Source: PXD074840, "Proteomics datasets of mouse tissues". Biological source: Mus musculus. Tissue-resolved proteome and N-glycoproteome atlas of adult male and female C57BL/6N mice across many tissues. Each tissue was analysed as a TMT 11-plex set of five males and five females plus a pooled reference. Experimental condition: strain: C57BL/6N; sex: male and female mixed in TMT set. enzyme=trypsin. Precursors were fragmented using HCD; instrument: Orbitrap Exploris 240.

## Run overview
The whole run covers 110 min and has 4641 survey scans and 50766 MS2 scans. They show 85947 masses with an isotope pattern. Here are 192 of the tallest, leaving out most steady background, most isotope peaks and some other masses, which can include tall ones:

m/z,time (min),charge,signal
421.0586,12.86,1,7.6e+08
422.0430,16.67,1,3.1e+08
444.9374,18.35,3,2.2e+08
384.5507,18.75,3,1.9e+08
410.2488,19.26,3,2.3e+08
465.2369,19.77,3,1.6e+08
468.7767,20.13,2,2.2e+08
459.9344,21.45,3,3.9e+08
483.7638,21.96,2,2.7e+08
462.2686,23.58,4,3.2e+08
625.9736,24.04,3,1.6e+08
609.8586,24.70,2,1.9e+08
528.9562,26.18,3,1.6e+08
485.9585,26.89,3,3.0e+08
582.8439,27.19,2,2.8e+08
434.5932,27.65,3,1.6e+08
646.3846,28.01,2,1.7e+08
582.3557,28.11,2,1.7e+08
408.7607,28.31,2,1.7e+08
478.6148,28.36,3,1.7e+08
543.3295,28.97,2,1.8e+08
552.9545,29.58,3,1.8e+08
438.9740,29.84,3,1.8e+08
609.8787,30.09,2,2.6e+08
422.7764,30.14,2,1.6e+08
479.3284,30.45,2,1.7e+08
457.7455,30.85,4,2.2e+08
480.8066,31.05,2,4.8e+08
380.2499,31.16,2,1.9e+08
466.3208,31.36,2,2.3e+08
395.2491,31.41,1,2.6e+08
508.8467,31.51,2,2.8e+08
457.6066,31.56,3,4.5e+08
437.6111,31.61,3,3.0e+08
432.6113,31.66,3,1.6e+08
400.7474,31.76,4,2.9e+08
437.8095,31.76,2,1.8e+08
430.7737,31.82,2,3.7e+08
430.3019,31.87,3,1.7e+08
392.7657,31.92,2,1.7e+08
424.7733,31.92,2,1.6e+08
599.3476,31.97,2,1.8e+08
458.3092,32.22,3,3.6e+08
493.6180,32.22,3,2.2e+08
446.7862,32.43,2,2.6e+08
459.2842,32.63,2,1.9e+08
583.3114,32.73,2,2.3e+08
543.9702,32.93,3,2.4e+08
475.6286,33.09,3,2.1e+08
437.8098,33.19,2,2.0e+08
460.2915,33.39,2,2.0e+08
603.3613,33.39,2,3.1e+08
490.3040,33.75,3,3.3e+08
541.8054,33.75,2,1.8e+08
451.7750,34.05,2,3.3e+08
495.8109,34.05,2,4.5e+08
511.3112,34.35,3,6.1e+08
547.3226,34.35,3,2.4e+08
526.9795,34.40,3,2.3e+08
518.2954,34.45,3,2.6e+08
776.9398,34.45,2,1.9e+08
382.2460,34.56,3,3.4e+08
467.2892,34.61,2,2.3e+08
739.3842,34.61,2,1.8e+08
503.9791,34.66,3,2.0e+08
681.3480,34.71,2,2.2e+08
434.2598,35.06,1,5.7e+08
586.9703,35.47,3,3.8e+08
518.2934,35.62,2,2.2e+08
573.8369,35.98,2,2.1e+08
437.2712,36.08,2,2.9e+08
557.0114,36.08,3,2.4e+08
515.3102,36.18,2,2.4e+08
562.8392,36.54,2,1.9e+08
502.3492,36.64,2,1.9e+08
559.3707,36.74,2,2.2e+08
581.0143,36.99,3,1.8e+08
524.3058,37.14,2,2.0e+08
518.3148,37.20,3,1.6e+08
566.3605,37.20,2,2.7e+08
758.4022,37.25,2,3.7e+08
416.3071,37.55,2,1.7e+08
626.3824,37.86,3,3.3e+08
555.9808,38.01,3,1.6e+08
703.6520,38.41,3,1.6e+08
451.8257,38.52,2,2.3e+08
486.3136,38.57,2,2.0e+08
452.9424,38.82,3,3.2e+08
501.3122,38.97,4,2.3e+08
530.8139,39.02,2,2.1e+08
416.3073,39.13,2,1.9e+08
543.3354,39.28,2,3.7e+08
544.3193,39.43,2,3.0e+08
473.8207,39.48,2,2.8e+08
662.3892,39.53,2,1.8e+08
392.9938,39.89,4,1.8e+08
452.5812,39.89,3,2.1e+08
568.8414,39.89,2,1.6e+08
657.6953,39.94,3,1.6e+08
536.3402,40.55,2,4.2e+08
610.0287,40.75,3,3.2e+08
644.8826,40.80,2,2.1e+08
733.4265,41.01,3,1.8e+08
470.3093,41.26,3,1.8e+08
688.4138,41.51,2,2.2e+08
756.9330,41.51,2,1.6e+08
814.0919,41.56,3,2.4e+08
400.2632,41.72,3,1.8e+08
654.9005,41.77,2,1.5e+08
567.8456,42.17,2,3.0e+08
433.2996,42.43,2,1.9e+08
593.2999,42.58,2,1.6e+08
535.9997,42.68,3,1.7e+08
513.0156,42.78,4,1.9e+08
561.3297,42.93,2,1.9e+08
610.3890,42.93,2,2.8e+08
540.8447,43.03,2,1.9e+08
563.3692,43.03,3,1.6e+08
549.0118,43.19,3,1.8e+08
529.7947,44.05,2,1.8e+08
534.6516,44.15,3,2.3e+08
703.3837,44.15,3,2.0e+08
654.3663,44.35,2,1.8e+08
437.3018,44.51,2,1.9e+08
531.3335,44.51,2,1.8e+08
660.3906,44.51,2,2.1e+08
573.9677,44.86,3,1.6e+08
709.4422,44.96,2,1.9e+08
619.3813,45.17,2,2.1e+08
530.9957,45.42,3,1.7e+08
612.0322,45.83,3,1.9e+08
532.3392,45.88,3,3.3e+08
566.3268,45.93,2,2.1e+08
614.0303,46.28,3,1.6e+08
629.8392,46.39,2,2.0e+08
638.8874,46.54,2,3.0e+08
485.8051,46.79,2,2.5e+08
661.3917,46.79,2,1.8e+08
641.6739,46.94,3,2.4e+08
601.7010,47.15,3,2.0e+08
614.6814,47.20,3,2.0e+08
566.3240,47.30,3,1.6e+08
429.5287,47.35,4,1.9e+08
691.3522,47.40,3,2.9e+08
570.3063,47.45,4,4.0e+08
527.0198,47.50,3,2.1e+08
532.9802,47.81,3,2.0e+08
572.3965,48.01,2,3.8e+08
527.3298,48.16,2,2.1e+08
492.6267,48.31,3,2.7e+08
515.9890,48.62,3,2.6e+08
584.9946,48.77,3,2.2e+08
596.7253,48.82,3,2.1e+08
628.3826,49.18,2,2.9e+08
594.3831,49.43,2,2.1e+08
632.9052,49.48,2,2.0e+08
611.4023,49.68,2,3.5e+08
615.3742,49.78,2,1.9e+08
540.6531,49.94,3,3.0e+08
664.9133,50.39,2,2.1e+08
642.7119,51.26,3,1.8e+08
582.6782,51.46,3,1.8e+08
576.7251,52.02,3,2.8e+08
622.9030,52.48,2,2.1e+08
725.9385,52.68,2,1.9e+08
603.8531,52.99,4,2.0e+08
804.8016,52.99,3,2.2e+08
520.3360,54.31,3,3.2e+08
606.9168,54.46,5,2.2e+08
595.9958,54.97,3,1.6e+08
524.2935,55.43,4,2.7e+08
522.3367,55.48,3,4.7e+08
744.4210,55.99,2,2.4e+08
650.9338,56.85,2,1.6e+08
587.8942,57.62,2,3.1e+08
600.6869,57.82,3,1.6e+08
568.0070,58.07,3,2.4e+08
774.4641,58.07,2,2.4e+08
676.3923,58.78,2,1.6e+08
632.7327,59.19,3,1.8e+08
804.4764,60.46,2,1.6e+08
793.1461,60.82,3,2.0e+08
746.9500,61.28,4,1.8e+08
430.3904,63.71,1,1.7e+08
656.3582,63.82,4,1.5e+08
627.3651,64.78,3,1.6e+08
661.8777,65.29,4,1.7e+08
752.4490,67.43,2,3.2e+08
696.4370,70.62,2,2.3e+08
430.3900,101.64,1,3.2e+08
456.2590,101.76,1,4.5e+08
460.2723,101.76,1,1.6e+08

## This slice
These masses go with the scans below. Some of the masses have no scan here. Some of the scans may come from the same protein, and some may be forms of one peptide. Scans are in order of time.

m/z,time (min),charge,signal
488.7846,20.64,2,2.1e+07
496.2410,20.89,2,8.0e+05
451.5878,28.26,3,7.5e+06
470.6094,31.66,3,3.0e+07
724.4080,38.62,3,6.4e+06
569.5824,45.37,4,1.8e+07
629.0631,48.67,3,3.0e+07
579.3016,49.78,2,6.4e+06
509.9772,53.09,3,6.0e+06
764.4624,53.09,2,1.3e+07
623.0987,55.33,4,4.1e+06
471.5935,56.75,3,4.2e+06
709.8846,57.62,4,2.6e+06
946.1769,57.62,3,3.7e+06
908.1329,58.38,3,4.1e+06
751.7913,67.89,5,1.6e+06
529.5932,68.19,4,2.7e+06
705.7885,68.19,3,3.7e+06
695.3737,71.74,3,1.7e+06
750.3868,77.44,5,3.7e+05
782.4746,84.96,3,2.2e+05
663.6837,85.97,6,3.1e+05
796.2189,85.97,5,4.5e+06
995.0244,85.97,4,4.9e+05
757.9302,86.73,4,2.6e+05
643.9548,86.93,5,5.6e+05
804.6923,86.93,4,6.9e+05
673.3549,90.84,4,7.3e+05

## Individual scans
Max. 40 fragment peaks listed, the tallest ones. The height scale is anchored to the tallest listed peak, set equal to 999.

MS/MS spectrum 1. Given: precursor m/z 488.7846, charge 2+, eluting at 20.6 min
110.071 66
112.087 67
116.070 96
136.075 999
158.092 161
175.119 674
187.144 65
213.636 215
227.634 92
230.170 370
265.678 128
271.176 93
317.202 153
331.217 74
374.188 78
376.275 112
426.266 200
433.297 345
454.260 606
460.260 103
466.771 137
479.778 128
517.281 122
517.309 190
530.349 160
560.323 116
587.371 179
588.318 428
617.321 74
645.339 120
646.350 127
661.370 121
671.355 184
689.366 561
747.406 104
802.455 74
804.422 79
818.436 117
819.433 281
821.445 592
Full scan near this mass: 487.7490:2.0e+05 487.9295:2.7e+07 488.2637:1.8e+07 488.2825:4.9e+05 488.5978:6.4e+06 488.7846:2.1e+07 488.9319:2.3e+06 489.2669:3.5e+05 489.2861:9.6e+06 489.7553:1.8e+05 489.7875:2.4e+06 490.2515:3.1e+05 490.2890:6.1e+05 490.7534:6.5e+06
Hits:
1. [TMT6plex]-TEGATLR: 99%
From: Endoribonuclease LACTB2 (Lactb2, Q99KR3)
Ion assignments:
112.087,imm(R-NH3)
158.092,y1-NH3
175.119,y1
230.170,whole tag
271.176,y2-NH3
331.217,b1
460.260,b2
479.778,prec-H2O²⁺
517.281,b3
517.309,y5
560.323,a4
588.318,b4
646.350,y6
661.370,a5
671.355,b5-H2O
689.366,b5
802.455,b6

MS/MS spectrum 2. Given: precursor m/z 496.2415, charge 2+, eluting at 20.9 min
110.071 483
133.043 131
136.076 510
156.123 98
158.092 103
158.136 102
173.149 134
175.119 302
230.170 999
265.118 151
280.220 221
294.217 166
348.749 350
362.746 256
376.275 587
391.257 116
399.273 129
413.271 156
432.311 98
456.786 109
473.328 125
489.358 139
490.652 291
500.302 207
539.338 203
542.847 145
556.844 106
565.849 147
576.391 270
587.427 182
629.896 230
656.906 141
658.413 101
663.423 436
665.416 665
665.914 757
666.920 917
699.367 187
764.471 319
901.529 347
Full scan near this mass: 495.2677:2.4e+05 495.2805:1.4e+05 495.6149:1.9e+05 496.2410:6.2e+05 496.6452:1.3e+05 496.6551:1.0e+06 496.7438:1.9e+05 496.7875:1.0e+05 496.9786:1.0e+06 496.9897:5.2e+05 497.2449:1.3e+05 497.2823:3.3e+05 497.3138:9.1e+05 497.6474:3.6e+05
Hits: no confident match

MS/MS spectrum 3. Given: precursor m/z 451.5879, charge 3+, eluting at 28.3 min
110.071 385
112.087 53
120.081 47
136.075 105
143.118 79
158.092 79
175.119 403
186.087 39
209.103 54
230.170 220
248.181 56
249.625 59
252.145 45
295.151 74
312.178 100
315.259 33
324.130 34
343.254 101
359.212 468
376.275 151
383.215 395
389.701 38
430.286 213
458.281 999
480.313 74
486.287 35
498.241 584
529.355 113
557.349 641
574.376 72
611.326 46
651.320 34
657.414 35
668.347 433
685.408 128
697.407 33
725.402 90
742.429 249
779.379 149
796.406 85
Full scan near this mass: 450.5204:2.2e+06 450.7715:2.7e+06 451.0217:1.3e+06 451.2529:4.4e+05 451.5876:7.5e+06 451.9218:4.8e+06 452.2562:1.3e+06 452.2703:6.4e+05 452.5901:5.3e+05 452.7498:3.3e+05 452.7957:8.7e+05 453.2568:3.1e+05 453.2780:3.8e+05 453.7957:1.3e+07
Hits:
1. [TMT6plex]-EVVQGIDAHR: 99%
From: FGGY carbohydrate kinase domain-containing protein (Fggy, A2AJL3)
Ion assignments:
110.071,imm(H)
112.087,imm(R-NH3)
158.092,y1-NH3
175.119,y1
186.087,internal-QG
209.103,internal-AH
230.170,whole tag
249.625,y4²⁺
295.151,y2-NH3
312.178,y2
324.130,internal-DAH
359.212,b1
383.215,y3
389.701,y7-H2O²⁺
430.286,a2
458.281,b2
498.241,y4
529.355,a3
557.349,b3
611.326,y5
651.320,y6-NH3
657.414,a4
668.347,y6
685.408,b4
725.402,b5-NH3
742.429,b5
779.379,y7-NH3
796.406,y7

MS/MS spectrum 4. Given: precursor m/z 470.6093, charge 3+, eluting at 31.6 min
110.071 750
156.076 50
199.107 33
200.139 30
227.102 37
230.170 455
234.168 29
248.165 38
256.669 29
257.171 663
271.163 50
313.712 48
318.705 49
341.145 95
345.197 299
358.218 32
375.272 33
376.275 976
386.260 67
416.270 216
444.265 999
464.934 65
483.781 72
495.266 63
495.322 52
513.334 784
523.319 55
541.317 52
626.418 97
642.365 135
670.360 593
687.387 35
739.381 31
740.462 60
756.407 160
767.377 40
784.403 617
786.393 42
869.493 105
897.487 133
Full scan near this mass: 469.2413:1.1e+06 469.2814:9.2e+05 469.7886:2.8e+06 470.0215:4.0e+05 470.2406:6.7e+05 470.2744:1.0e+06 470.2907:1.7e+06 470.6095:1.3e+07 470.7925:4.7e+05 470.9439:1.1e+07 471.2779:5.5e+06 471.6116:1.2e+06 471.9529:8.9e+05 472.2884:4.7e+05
Hits:
1. [TMT6plex]-DVPENLHK[TMT6plex]: 99%
From: Endoribonuclease LACTB2 (Lactb2, Q99KR3)
Ion assignments:
110.071,imm(H)
199.107,internal-PE-CO
227.102,internal-PE
230.170,whole tag
257.171,y2²⁺
313.712,y3²⁺
341.145,internal-PEN
345.197,b1
376.275,y1
416.270,a2
444.265,b2
464.934,prec-NH3³⁺
483.781,y6²⁺
495.322,y2-H2O
513.334,y2
541.317,b3
626.418,y3
642.365,a4
670.360,b4
740.462,y4
756.407,a5
767.377,b5-NH3
784.403,b5
869.493,a6
897.487,b6

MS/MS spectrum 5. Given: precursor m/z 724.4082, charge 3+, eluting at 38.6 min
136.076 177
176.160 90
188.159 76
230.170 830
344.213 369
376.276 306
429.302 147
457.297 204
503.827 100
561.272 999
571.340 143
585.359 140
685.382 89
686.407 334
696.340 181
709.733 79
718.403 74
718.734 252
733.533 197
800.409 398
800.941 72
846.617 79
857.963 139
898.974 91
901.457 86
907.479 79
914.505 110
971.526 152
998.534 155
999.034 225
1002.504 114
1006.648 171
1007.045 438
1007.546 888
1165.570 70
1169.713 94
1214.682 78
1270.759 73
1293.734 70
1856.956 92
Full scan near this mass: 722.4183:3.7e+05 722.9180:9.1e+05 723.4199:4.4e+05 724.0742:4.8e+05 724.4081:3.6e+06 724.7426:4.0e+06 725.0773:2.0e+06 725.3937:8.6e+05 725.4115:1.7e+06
Hits:
1. [TMT6plex]-NINNDTTYC[Carbamidomethyl]IK[TMT6plex]K[TMT6plex]: 99%
From: Endoribonuclease LACTB2 (Lactb2, Q99KR3)
Ion assignments:
136.076,imm(Y)
230.170,whole tag
344.213,b1
376.276,y1
429.302,a2
457.297,b2
503.827,y4²⁺
571.340,b3
585.359,y5²⁺
685.382,b4
686.407,y7²⁺
718.403,prec-H2O³⁺
718.734,prec-NH3³⁺
733.533,y2
800.409,b5
800.941,y9²⁺
846.617,y3
857.963,y10²⁺
901.457,b6
914.505,y11²⁺
1002.504,b7
1006.648,y4
1165.570,b8
1169.713,y5
1270.759,y6

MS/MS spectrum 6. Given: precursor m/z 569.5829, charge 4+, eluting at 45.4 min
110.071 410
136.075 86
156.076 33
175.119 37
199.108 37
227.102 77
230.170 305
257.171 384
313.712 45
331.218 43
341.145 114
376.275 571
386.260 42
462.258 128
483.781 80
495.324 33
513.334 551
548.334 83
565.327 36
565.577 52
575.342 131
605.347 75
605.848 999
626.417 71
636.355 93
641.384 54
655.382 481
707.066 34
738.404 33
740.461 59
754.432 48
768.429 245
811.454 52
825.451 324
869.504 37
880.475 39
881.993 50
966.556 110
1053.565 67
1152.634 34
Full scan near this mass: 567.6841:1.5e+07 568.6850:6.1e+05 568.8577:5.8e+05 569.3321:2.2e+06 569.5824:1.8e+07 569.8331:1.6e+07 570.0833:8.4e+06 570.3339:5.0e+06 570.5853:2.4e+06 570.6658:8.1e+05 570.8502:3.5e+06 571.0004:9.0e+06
Relative to scan 4, the neutral mass is about 865.50 Da heavier. Recurring here: that scan's y1, y2, y2²⁺, y3, y3²⁺, y4 and y6²⁺.
Hits:
1. [TMT6plex]-TMIYK[TMT6plex]DVPENLHK[TMT6plex]: 99%
From: Endoribonuclease LACTB2 (Lactb2, Q99KR3)
Ion assignments:
110.071,imm(H)
136.075,imm(Y)
199.108,internal-PE-CO
227.102,internal-PE
230.170,whole tag
257.171,y2²⁺
313.712,y3²⁺
331.218,b1
341.145,internal-PEN
376.275,y1
462.258,b2
483.781,y6²⁺
495.324,y2-H2O
513.334,y2
548.334,b5²⁺
565.327,prec-NH3⁴⁺
565.577,prec-NH3⁴⁺ 13C
575.342,b3
605.848,b6²⁺
626.417,y3
636.355,internal-YK[TMT6plex]D
655.382,b7²⁺
738.404,b4
740.461,y4
768.429,b9²⁺
825.451,b10²⁺
869.504,y5
881.993,b11²⁺
966.556,y6

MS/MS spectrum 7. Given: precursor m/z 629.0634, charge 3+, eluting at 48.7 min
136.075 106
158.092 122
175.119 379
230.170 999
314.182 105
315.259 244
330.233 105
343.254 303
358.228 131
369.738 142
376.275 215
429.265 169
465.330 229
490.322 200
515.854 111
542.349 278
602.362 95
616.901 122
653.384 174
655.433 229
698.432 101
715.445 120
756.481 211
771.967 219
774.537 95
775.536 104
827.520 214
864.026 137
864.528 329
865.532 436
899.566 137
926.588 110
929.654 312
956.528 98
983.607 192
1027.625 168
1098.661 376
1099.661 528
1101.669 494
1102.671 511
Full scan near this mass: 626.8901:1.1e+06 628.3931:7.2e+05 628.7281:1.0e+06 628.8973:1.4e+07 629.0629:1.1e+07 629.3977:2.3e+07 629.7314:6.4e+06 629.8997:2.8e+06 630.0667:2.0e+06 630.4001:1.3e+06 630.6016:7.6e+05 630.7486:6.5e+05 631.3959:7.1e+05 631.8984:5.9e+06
Hits:
1. [TMT6plex]-IFYTTTPVK[TMT6plex]K[TMT6plex]: 99%
From: Endoribonuclease LACTB2 (Lactb2, Q99KR3)
Ion assignments:
136.075,imm(Y)
230.170,whole tag
315.259,a1
343.254,b1
376.275,y1
465.330,y4²⁺
490.322,b2
515.854,y5²⁺
616.901,y7²⁺
653.384,b3
698.432,y8²⁺
771.967,y9²⁺
929.654,y4
956.528,b6
Another precursor seems to contribute: [TMT6plex]-GAALITAVGVR, 2+, precursor 628.90. Ions: y1 175.119, b2 358.228, b3 429.265, b4 542.349, y6 602.362, b5 655.433, y7 715.445, b6 756.481, b7 827.520, y9 899.566, b8 926.588, b9 983.607

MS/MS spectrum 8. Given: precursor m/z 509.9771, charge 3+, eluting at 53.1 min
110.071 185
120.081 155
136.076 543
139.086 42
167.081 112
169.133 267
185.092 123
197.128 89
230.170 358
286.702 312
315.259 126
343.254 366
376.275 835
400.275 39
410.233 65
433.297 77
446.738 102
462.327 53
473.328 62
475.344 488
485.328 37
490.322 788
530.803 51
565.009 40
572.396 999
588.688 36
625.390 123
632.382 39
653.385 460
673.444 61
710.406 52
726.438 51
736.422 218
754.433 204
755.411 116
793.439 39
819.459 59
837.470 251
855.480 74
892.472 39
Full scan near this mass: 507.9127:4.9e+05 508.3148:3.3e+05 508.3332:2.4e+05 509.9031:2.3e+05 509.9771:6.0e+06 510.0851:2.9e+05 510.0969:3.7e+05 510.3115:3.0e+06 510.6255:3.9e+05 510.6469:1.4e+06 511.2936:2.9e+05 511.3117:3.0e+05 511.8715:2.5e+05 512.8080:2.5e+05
Compared with scan 7, the neutral mass is about 357.26 Da lighter. Shared peaks include scan 7's b1, b2, b3 and y1. Moved by the same mass, divided by the ion's charge: that scan's y4 to 572.396 (y3 here), y4²⁺ to 286.702 (y3²⁺ here).
Hits:
1. [TMT6plex]-IFYTTTPVK[TMT6plex]: 99%
From: Endoribonuclease LACTB2 (Lactb2, Q99KR3)
Ion assignments:
120.081,imm(F)
136.076,imm(Y)
169.133,internal-PV-CO
197.128,internal-PV
230.170,whole tag
286.702,y3²⁺
315.259,a1
343.254,b1
376.275,y1
462.327,a2
475.344,y2
490.322,b2
572.396,y3
625.390,a3
653.385,b3
673.444,y4
726.438,a4
736.422,b4-H2O
754.433,b4
837.470,b5-H2O
855.480,b5

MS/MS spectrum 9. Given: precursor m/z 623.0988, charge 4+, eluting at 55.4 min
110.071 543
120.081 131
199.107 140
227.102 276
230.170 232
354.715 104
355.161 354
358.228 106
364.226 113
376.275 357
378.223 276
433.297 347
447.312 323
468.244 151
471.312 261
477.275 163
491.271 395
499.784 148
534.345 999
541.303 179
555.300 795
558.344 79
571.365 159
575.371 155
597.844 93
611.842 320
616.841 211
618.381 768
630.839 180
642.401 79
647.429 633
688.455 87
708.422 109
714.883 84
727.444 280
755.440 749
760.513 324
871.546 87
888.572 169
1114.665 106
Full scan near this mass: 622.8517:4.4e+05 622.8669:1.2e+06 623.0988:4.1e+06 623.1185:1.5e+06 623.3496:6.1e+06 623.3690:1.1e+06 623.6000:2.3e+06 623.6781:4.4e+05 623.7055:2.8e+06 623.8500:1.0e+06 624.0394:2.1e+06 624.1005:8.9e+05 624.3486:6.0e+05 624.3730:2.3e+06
Hits:
1. [TMT6plex]-LIDHMVQGHPAFPELQAK[TMT6plex]: 90%
From: FGGY carbohydrate kinase domain-containing protein (Fggy, A2AJL3)
Ion assignments:
110.071,imm(H)
120.081,imm(F)
230.170,whole tag
354.715,b4²⁺
376.275,y1
447.312,y2
468.244,internal-PELQ
558.344,y3-NH3
571.365,b3
575.371,y3
630.839,b9²⁺
688.455,y4
708.422,b4
714.883,b11²⁺
Another precursor seems to contribute: [TMT6plex]-QLFHPEQLITGK[TMT6plex], 3+, precursor 623.71. Ions: y2 433.297, b2 471.312, y3 534.345, b3 618.381, y4 647.429, b4 755.440, y5 760.513, y6 888.572, y8 1114.665

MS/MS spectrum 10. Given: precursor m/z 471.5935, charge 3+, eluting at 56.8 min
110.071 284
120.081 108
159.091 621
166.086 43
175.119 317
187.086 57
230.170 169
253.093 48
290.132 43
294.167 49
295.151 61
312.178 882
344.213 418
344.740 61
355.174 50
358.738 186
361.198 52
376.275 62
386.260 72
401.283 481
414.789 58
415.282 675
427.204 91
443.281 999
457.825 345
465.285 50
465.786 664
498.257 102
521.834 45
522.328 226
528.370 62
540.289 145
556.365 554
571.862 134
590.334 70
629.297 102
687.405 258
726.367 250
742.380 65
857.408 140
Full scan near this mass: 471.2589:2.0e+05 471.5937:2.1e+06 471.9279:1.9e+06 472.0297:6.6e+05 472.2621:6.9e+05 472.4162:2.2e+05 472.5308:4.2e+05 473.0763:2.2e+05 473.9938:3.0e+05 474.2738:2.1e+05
Hits:
1. [TMT6plex]-NVIMWLDHR: 99%
From: FGGY carbohydrate kinase domain-containing protein (Fggy, A2AJL3)
Ion assignments:
110.071,imm(H)
159.091,imm(W)
175.119,y1
230.170,whole tag
253.093,internal-DH
294.167,y2-H2O
295.151,y2-NH3
312.178,y2
344.213,b1
355.174,y5-NH3²⁺
415.282,a2
427.204,y3
443.281,b2
528.370,a3
540.289,y4
556.365,b3
687.405,b4
726.367,y5
857.408,y6

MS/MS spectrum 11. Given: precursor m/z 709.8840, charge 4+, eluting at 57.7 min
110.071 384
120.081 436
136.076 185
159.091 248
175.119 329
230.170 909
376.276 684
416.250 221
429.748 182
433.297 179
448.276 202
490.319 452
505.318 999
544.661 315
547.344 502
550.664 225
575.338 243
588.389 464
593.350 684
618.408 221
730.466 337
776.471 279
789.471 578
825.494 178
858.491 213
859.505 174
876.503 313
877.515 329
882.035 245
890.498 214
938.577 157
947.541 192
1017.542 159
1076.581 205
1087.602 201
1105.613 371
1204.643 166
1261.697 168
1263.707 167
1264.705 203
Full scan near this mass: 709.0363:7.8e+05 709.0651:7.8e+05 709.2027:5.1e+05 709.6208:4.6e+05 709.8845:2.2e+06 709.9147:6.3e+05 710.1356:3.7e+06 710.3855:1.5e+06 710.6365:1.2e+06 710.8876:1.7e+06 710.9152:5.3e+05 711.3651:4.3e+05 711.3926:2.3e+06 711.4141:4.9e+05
Hits:
1. [TMT6plex]-YLSPVSAEGAQGGTIAPMTGTIEK[TMT6plex]: 99%
From: Methylcrotonoyl-CoA carboxylase subunit alpha, mitochondrial (Mccc1, Q99MR8)
Ion assignments:
136.076,imm(Y)
230.170,whole tag
376.276,y1
505.318,y2
575.338,b3-H2O
593.350,b3
618.408,y3
776.471,y5
789.471,b5
858.491,b6-H2O
859.505,y6-H2O
876.503,b6
877.515,y6
947.541,b7
1076.581,b8
1087.602,y8-H2O
1105.613,y8
1204.643,b10

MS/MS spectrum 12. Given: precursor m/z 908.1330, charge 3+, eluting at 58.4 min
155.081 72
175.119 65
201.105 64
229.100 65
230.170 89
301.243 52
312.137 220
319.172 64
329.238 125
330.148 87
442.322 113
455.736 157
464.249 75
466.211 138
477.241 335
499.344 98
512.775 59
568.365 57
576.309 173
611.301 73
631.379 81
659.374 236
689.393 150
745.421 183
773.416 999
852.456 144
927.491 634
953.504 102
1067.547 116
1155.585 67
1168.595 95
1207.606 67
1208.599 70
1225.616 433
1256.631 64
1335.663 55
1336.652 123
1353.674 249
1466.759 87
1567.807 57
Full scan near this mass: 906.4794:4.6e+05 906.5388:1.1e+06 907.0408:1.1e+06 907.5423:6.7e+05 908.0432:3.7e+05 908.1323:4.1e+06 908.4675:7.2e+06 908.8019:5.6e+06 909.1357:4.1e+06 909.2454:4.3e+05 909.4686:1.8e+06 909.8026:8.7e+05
Hits:
1. [TMT6plex]-VLGC[Carbamidomethyl]NPGPMTLQGTNTYLVGTGSR: 99%
From: Endoribonuclease LACTB2 (Lactb2, Q99KR3)
Ion assignments:
155.081,internal-PG
175.119,y1
201.105,internal-PM-CO
229.100,internal-PM
230.170,whole tag
301.243,a1
312.137,internal-PMT-H2O
319.172,y3
329.238,b1
330.148,internal-PMT
442.322,b2
477.241,y5
499.344,b3
576.309,y6
631.379,a4
659.374,b4
689.393,y7
745.421,a5
773.416,b5
852.456,y8
927.491,b7
953.504,y9
1067.547,y10
1155.585,b9
1168.595,y11
1207.606,y12-H2O
1208.599,y12-NH3
1225.616,y12
1256.631,b10
1335.663,y13-H2O
1336.652,y13-NH3
1353.674,y13
1466.759,y14
1567.807,y15

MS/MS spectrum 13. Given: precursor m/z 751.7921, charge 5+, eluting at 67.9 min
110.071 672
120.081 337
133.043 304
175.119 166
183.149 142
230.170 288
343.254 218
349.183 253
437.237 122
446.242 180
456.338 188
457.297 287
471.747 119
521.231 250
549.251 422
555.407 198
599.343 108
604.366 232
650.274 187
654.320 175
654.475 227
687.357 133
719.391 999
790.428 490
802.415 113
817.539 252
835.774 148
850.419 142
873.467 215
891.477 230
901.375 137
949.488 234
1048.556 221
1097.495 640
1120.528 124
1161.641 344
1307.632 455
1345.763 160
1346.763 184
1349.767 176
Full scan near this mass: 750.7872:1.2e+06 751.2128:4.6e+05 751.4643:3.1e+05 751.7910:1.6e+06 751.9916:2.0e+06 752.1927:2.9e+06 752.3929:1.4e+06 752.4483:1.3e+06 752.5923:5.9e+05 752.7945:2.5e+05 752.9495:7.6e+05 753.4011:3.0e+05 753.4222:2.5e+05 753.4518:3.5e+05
Hits:
1. [TMT6plex]-GLGFDATC[Carbamidomethyl]SLVVLDK[TMT6plex]EFHPLPVNHEGDSSR: 90%
From: FGGY carbohydrate kinase domain-containing protein (Fggy, A2AJL3)
Ion assignments:
110.071,imm(H)
120.081,imm(F)
133.043,imm(C(cam))
175.119,y1
230.170,whole tag
349.183,y3
457.297,b3
521.231,y5
549.251,y10²⁺
604.366,b4
650.274,y6
654.320,y12²⁺
719.391,b5
790.428,b6
802.415,y19³⁺
873.467,b7-H2O
891.477,b7
901.375,y8
1097.495,y10
1120.528,b9-H2O
1307.632,y12
Another precursor seems to contribute: [TMT6plex]-LLVVYPWTQR, 2+, precursor 752.45. Ions: b2 456.338, b3 555.407, b4 654.475, y5 687.357, b5 817.539, y6 850.419, y7 949.488, y8 1048.556, y9 1161.641

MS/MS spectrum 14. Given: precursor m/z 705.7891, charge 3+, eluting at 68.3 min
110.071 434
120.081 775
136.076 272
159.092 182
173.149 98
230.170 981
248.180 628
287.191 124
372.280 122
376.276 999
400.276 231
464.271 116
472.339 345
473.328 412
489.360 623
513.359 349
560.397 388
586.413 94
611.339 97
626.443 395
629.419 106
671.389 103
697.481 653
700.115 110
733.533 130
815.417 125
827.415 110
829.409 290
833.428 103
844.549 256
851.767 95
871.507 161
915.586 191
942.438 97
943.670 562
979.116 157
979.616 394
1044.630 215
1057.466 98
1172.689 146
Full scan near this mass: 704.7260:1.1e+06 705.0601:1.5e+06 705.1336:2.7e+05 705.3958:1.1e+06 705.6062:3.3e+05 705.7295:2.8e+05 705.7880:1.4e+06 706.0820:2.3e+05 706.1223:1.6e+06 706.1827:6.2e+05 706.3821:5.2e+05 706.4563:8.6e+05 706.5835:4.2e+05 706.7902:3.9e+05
Hits:
1. [TMT6plex]-GLLLAFAEQPIK[TMT6plex]K[TMT6plex]: 99%
From: FGGY carbohydrate kinase domain-containing protein (Fggy, A2AJL3)
Ion assignments:
120.081,imm(F)
230.170,whole tag
287.191,b1
372.280,a2
376.276,y1
400.276,b2
472.339,y4²⁺
513.359,b3
626.443,b4
697.481,b5
700.115,prec-NH3³⁺
733.533,y2
844.549,b6
915.586,b7
943.670,y4
1044.630,b8
1172.689,b9

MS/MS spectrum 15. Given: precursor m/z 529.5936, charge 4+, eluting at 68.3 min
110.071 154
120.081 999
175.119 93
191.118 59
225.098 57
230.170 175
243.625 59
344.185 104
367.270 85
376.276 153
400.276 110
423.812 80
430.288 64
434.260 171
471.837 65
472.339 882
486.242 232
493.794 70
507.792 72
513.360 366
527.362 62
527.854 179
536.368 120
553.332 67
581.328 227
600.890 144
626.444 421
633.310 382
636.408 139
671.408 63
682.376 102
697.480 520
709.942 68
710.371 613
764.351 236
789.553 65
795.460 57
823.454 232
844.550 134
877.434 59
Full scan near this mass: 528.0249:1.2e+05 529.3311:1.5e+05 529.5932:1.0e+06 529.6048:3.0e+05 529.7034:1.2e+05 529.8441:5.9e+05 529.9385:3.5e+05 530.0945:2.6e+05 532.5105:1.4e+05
The same neutral mass as scan 14, at another charge and at about the same time. Shared peaks include that scan's b2, b3, b4, b5, b6, y1 and y4²⁺.
Hits:
1. [TMT6plex]-GLLLAFAEQPIK[TMT6plex]K[TMT6plex]: 99%
From: FGGY carbohydrate kinase domain-containing protein (Fggy, A2AJL3)
Ion assignments:
120.081,imm(F)
230.170,whole tag
367.270,y2²⁺
376.276,y1
400.276,b2
423.812,y3²⁺
472.339,y4²⁺
513.360,b3
527.854,y5-NH3²⁺
536.368,y5²⁺
600.890,y6²⁺
626.444,b4
636.408,y7²⁺
697.480,b5
709.942,y8²⁺
844.550,b6

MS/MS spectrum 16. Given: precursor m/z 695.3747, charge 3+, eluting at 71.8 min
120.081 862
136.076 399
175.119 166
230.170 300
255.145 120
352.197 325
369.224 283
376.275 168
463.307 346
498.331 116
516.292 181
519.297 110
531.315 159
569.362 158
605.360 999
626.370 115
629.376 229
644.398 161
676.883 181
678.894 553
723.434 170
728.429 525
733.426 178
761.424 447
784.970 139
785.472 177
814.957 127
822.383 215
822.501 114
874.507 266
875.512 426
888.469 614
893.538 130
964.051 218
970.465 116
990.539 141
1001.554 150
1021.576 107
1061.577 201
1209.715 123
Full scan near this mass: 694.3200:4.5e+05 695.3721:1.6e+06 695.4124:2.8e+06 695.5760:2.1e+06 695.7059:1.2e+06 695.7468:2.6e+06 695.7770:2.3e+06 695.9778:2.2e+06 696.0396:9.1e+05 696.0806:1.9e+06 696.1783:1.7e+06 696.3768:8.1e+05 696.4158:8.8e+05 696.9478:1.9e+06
Hits:
1. [TMT6plex]-MIGLEDLIDDNYSK[TMT6plex]: 90%
From: FGGY carbohydrate kinase domain-containing protein (Fggy, A2AJL3)
Ion assignments:
136.076,imm(Y)
230.170,whole tag
376.275,y1
463.307,y2
531.315,b3
626.370,y3
644.398,b4
888.469,b6
970.465,y6
1001.554,b7
Another precursor seems to contribute: [TMT6plex]-SLRPGVAIADFVIFPPR, 3+, precursor 695.41. Ions: y1 175.119, y3 369.224, y4 516.292, y5 629.376, y7 875.512, y8 990.539, y9 1061.577, b10 1209.715

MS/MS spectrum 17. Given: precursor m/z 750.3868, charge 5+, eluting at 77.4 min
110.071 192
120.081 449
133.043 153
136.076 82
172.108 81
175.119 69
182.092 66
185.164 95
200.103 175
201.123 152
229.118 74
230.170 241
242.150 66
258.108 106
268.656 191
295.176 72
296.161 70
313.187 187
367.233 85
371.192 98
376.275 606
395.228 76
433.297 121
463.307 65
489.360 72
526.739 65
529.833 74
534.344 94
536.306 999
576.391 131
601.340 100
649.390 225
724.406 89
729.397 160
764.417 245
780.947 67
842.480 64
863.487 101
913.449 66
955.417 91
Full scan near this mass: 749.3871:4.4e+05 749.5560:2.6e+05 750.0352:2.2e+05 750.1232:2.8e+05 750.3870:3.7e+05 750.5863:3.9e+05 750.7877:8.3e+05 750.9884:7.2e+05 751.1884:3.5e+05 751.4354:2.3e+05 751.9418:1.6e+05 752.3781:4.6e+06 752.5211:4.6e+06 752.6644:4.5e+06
Hits:
1. QALVEFDTAIQEILVTHWHSDHSGGIVDIC[Carbamidomethyl]K[TMT6plex]: 60%
From: Endoribonuclease LACTB2 (Lactb2, Q99KR3), if the peptide is right
Ion assignments:
110.071,imm(H)
120.081,imm(F)
133.043,imm(C(cam))
172.108,a2
182.092,b2-H2O
200.103,b2
201.123,internal-VT
229.118,internal-VE
230.170,whole tag
242.150,internal-IQ
258.108,internal-QE
268.656,y2²⁺
295.176,b3-H2O
296.161,b3-NH3
313.187,b3
371.192,internal-IQE
376.275,y1
395.228,b4-NH3
536.306,y2
649.390,y3
764.417,y4
863.487,y5

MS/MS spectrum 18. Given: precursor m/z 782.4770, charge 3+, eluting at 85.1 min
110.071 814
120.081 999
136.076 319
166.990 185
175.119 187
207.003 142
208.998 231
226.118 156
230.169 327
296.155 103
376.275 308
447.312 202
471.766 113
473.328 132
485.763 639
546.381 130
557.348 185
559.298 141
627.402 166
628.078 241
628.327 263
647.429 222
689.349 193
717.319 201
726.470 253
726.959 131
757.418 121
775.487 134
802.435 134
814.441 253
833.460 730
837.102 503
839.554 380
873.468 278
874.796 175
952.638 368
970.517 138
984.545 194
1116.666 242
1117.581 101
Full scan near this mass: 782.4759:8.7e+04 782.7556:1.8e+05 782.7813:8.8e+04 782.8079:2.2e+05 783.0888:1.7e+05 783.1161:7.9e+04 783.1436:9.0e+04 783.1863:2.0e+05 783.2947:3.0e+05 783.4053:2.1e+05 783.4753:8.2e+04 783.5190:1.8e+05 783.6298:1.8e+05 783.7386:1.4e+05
Hits:
1. [TMT6plex]-IGNLVLLPGAALGIGLTPEAAR: 90%
From: FGGY carbohydrate kinase domain-containing protein (Fggy, A2AJL3)
Ion assignments:
175.119,y1
230.169,whole tag
627.402,b4
726.470,b5
757.418,y7
814.441,y8
839.554,b6
952.638,b7
984.545,y10
Another precursor seems to contribute: [TMT6plex]-VLDFEHFLPMLQTVAK[TMT6plex], 3+, precursor 782.78. Ions: y1 376.275, y2 447.312, y3 546.381, b3 557.348, y4 647.429, y5 775.487, b5 833.460, b6 970.517, y8 1116.666, b7 1117.581

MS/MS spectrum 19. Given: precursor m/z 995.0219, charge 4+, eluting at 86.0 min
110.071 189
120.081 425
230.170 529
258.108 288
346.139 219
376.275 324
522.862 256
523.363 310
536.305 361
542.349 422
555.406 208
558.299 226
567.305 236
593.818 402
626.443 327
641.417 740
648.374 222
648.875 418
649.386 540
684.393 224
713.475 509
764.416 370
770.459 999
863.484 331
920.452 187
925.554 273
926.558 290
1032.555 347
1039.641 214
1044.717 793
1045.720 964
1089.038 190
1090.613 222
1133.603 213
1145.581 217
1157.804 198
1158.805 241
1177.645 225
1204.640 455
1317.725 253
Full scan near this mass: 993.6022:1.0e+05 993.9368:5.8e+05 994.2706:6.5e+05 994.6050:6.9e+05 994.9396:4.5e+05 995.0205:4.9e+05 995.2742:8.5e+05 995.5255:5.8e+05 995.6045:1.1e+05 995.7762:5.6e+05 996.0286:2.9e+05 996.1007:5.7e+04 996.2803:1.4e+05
Hits:
1. [TMT6plex]-QALVEFDTAIQEILVTHWHSDHSGGIVDIC[Carbamidomethyl]K[TMT6plex]: 99%
From: Endoribonuclease LACTB2 (Lactb2, Q99KR3)
Ion assignments:
110.071,imm(H)
120.081,imm(F)
230.170,whole tag
258.108,internal-QE
376.275,y1
536.305,y2
542.349,b3
641.417,b4
649.386,y3
764.416,y4
770.459,b5
863.484,y5
920.452,y14²⁺
1032.555,b7
1089.038,y17²⁺
1090.613,y8
1133.603,b8
1145.581,y18²⁺
1177.645,y9
1204.640,b9
1317.725,b10
Another precursor seems to contribute: [TMT6plex]-VLLASPDLQEAVEEVLPTLK[TMT6plex]K[TMT6plex], 3+, precursor 993.94. Ions: b3 555.406, b4 626.443, b5 713.475, b7 925.554, y5 1044.717, y6 1157.804

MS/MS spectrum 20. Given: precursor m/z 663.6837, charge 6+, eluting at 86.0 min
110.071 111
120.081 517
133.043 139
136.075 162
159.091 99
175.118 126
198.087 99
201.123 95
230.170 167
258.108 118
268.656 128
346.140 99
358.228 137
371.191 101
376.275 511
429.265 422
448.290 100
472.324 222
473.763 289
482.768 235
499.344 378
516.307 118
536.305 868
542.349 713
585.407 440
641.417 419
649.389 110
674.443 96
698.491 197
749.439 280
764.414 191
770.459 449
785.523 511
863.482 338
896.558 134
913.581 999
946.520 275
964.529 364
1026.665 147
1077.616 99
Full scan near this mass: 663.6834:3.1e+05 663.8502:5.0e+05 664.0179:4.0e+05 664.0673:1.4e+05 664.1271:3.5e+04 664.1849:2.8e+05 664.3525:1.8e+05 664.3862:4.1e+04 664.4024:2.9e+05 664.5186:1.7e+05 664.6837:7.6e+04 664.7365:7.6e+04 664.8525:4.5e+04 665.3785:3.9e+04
The same neutral mass as scan 19, in a different charge state and at about the same time. Recurring here: that scan's b3, b4, b5, y1, y2, y3, y4 and y5.
Hits:
1. [TMT6plex]-QALVEFDTAIQEILVTHWHSDHSGGIVDIC[Carbamidomethyl]K[TMT6plex]: 90%
From: Endoribonuclease LACTB2 (Lactb2, Q99KR3)
Ion assignments:
110.071,imm(H)
120.081,imm(F)
133.043,imm(C(cam))
159.091,imm(W)
201.123,internal-VT
230.170,whole tag
258.108,internal-QE
268.656,y2²⁺
358.228,b1
371.191,internal-IQE
376.275,y1
429.265,b2
536.305,y2
542.349,b3
641.417,b4
649.389,y3
764.414,y4
770.459,b5
863.482,y5
Another precursor seems to contribute: [TMT6plex]-AVVYSNTIQSIIAIIR, 3+, precursor 664.07. Ions: y1 175.118, y4 472.324, b3 499.344, y5 585.407, y6 698.491, b5 749.439, y7 785.523, y8 913.581, b7 964.529, y9 1026.665, b8 1077.616

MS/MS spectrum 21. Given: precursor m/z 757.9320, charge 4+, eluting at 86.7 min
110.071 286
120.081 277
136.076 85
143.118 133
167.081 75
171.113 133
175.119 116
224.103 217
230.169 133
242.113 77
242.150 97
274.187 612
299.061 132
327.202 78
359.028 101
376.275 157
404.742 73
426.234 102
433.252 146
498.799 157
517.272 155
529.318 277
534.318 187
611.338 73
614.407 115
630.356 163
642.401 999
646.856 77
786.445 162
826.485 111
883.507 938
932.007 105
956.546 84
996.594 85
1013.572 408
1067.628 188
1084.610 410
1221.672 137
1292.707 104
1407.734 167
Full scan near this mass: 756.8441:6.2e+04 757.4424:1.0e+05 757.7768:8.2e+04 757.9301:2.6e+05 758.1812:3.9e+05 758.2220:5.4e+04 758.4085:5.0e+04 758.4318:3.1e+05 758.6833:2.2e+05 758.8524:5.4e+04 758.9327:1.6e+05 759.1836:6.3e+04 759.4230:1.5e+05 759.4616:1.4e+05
Hits:
1. [TMT6plex]-ELGLPSGIAVAASLIDAHAGGLGVIGADVR: 99%
From: FGGY carbohydrate kinase domain-containing protein (Fggy, A2AJL3)
Ion assignments:
110.071,imm(H)
143.118,internal-LG-CO
171.113,internal-LG
175.119,y1
224.103,internal-PSG-H2O
230.169,whole tag
242.113,internal-PSG
242.150,internal-GIA
274.187,y2
327.202,internal-GLGV
426.234,internal-PSGIA
517.272,y5
529.318,b3
611.338,y13²⁺
614.407,a4
630.356,y6
642.401,b4
646.856,y14²⁺
786.445,y8
826.485,b6
883.507,b7
932.007,y20²⁺
956.546,y10
996.594,b8
1013.572,y11
1067.628,b9
1084.610,y12
1221.672,y13
1292.707,y14
1407.734,y15

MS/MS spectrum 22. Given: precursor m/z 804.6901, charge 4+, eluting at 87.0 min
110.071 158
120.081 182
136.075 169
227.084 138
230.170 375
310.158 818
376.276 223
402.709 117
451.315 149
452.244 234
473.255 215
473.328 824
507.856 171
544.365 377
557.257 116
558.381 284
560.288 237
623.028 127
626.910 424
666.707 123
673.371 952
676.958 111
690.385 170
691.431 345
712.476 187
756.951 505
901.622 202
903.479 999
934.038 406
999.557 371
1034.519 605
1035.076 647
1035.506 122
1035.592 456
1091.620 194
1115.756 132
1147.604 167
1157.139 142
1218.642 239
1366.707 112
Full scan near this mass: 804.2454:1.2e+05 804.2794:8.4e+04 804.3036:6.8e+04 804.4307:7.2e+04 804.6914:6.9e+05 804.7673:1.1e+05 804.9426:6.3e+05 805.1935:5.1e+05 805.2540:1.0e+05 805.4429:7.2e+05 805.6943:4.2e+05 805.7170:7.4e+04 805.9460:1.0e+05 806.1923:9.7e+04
Hits:
1. [TMT6plex]-AGDSLMVMIAMK[Biotin]MEHTIK[TMT6plex]APK[TMT6plex]: 90%
From: Methylcrotonoyl-CoA carboxylase subunit alpha, mitochondrial (Mccc1, Q99MR8)
Ion assignments:
110.071,imm(H)
230.170,whole tag
376.276,y1
451.315,y4²⁺
473.255,b3
473.328,y2
507.856,y5²⁺
544.365,y3
557.257,internal-AMK[Biotin]
558.381,y6²⁺
560.288,b4
623.028,y10³⁺
626.910,y7²⁺
666.707,y11³⁺
673.371,b5
690.385,y12³⁺
691.431,y8²⁺
756.951,y9²⁺
901.622,y4
903.479,b7
934.038,y10²⁺
999.557,y11²⁺
1034.519,b8
1035.076,y12²⁺
1091.620,y13²⁺
1115.756,y6
1147.604,b9
1157.139,y14²⁺
1218.642,b10

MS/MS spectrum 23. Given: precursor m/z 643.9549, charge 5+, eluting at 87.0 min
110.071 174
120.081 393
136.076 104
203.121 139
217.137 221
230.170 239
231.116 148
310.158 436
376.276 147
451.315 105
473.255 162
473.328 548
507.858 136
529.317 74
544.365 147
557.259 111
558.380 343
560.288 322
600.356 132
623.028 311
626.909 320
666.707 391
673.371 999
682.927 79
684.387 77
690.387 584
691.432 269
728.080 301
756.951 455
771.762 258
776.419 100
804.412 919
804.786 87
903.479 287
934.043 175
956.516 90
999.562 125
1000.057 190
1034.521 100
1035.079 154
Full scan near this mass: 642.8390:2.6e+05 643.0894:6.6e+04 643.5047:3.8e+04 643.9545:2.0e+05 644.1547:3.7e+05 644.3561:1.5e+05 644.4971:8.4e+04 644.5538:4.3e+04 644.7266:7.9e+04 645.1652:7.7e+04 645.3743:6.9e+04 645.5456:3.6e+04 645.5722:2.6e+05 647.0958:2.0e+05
The same neutral mass as scan 22, in a different charge state and at about the same time. Shared peaks include scan 22's y8²⁺, y9²⁺, y10²⁺, y10³⁺, y11²⁺, y11³⁺, y12²⁺ and y12³⁺.
Hits:
1. [TMT6plex]-AGDSLMVMIAMK[Biotin]MEHTIK[TMT6plex]APK[TMT6plex]: 90%
From: Methylcrotonoyl-CoA carboxylase subunit alpha, mitochondrial (Mccc1, Q99MR8)
Ion assignments:
110.071,imm(H)
203.121,internal-MV-CO
230.170,whole tag
231.116,internal-MV
376.276,y1
451.315,y4²⁺
473.255,b3
473.328,y2
507.858,y5²⁺
544.365,y3
557.259,internal-AMK[Biotin]
558.380,y6²⁺
560.288,b4
623.028,y10³⁺
626.909,y7²⁺
666.707,y11³⁺
673.371,b5
690.387,y12³⁺
691.432,y8²⁺
728.080,y13³⁺
756.951,y9²⁺
771.762,y14³⁺
776.419,a6
804.412,b6
804.786,y15³⁺
903.479,b7
934.043,y10²⁺
999.562,y11²⁺
1000.057,y11²⁺ 13C
1034.521,b8
1035.079,y12²⁺

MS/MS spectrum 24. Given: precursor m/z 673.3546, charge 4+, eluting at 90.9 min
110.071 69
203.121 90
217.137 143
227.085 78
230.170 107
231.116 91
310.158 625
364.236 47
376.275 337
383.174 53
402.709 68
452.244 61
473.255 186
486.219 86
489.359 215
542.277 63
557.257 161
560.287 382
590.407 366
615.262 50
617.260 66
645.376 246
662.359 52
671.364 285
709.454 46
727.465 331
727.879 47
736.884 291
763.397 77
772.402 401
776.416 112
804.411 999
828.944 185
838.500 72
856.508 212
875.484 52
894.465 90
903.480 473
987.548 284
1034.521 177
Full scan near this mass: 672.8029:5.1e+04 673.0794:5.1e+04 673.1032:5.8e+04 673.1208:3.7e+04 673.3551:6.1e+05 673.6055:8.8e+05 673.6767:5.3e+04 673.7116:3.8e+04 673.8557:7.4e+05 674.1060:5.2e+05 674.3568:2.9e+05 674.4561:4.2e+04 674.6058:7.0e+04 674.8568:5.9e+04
Relative to scan 22, this peptide measures about 525.34 Da lighter. Recurring here: scan 22's b3, b4, b7, b8 and y1. Moved by the same mass, divided by the ion's charge: scan 22's y6 to 590.407 (y3 here), y7²⁺ to 364.236 (y4²⁺ here), y10²⁺ to 671.364 (y7²⁺ here), y11²⁺ to 736.884 (y8²⁺ here), y12²⁺ to 772.402 (y9²⁺ here).
Hits:
1. [TMT6plex]-AGDSLMVMIAMK[Biotin]MEHTIK[TMT6plex]: 90%
From: Methylcrotonoyl-CoA carboxylase subunit alpha, mitochondrial (Mccc1, Q99MR8)
Ion assignments:
110.071,imm(H)
203.121,internal-MV-CO
230.170,whole tag
231.116,internal-MV
364.236,y4²⁺
376.275,y1
473.255,b3
486.219,internal-MK[Biotin]
489.359,y2
542.277,b4-H2O
557.257,internal-AMK[Biotin]
560.287,b4
590.407,y3
615.262,internal-K[Biotin]ME
617.260,internal-MK[Biotin]M
662.359,y7-H2O²⁺
671.364,y7²⁺
709.454,y4-H2O
727.465,y4
727.879,y8-H2O²⁺
736.884,y8²⁺
763.397,y9-H2O²⁺
772.402,y9²⁺
776.416,a6
804.411,b6
828.944,y10²⁺
838.500,y5-H2O
856.508,y5
875.484,a7
894.465,y11²⁺
903.480,b7
987.548,y6
1034.521,b8

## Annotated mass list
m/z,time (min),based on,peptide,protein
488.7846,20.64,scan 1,[TMT6plex]-TEGATLR,Lactb2
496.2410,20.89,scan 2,unknown,-
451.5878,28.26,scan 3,[TMT6plex]-EVVQGIDAHR,Fggy
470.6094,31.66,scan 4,[TMT6plex]-DVPENLHK[TMT6plex],Lactb2
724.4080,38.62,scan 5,[TMT6plex]-NINNDTTYC[Carbamidomethyl]IK[TMT6plex]K[TMT6plex],Lactb2
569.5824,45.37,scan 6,[TMT6plex]-TMIYK[TMT6plex]DVPENLHK[TMT6plex],Lactb2
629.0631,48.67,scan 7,[TMT6plex]-IFYTTTPVK[TMT6plex]K[TMT6plex],Lactb2
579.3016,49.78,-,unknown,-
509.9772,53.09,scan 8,[TMT6plex]-IFYTTTPVK[TMT6plex],Lactb2
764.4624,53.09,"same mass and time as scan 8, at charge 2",[TMT6plex]-IFYTTTPVK[TMT6plex],Lactb2
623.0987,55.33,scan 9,[TMT6plex]-LIDHMVQGHPAFPELQAK[TMT6plex],Fggy
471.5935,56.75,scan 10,[TMT6plex]-NVIMWLDHR,Fggy
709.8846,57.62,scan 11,[TMT6plex]-YLSPVSAEGAQGGTIAPMTGTIEK[TMT6plex],Mccc1
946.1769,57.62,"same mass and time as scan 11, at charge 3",[TMT6plex]-YLSPVSAEGAQGGTIAPMTGTIEK[TMT6plex],Mccc1
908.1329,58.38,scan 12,[TMT6plex]-VLGC[Carbamidomethyl]NPGPMTLQGTNTYLVGTGSR,Lactb2
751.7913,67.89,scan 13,[TMT6plex]-GLGFDATC[Carbamidomethyl]SLVVLDK[TMT6plex]EFHPLPVNHEGDSSR,Fggy
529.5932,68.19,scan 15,[TMT6plex]-GLLLAFAEQPIK[TMT6plex]K[TMT6plex],Fggy
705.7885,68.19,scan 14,[TMT6plex]-GLLLAFAEQPIK[TMT6plex]K[TMT6plex],Fggy
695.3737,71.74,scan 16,[TMT6plex]-MIGLEDLIDDNYSK[TMT6plex],Fggy
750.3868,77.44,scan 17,QALVEFDTAIQEILVTHWHSDHSGGIVDIC[Carbamidomethyl]K[TMT6plex] (uncertain),"Lactb2, if the peptide is right"
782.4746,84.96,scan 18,[TMT6plex]-IGNLVLLPGAALGIGLTPEAAR,Fggy
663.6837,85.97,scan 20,[TMT6plex]-QALVEFDTAIQEILVTHWHSDHSGGIVDIC[Carbamidomethyl]K[TMT6plex],Lactb2
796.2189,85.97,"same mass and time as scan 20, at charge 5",[TMT6plex]-QALVEFDTAIQEILVTHWHSDHSGGIVDIC[Carbamidomethyl]K[TMT6plex],Lactb2
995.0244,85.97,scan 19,[TMT6plex]-QALVEFDTAIQEILVTHWHSDHSGGIVDIC[Carbamidomethyl]K[TMT6plex],Lactb2
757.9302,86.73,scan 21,[TMT6plex]-ELGLPSGIAVAASLIDAHAGGLGVIGADVR,Fggy
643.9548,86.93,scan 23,[TMT6plex]-AGDSLMVMIAMK[Biotin]MEHTIK[TMT6plex]APK[TMT6plex],Mccc1
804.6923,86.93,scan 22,[TMT6plex]-AGDSLMVMIAMK[Biotin]MEHTIK[TMT6plex]APK[TMT6plex],Mccc1
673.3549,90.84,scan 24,[TMT6plex]-AGDSLMVMIAMK[Biotin]MEHTIK[TMT6plex],Mccc1

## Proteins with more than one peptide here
- Scans 1, 4, 5, 6, 7, 8, 12, 19 and 20: 8 peptides of Endoribonuclease LACTB2 (Lactb2, Q99KR3). These scans cover residues 18-41, 61-103, 132-138, 243-255 and 274-283 of its 288 residues. Scan 17 may belong here too.
- Scans 3, 9, 10, 13, 14, 15, 16, 18 and 21: 8 peptides of FGGY carbohydrate kinase domain-containing protein (Fggy, A2AJL3). These scans cover residues 32-44, 69-78, 81-119, 210-275 and 338-355 of its 552 residues.
- Scans 11, 22, 23 and 24: 3 peptides of Methylcrotonoyl-CoA carboxylase subunit alpha, mitochondrial (Mccc1, Q99MR8). These scans cover residues 632-655 and 666-686 of its 717 residues.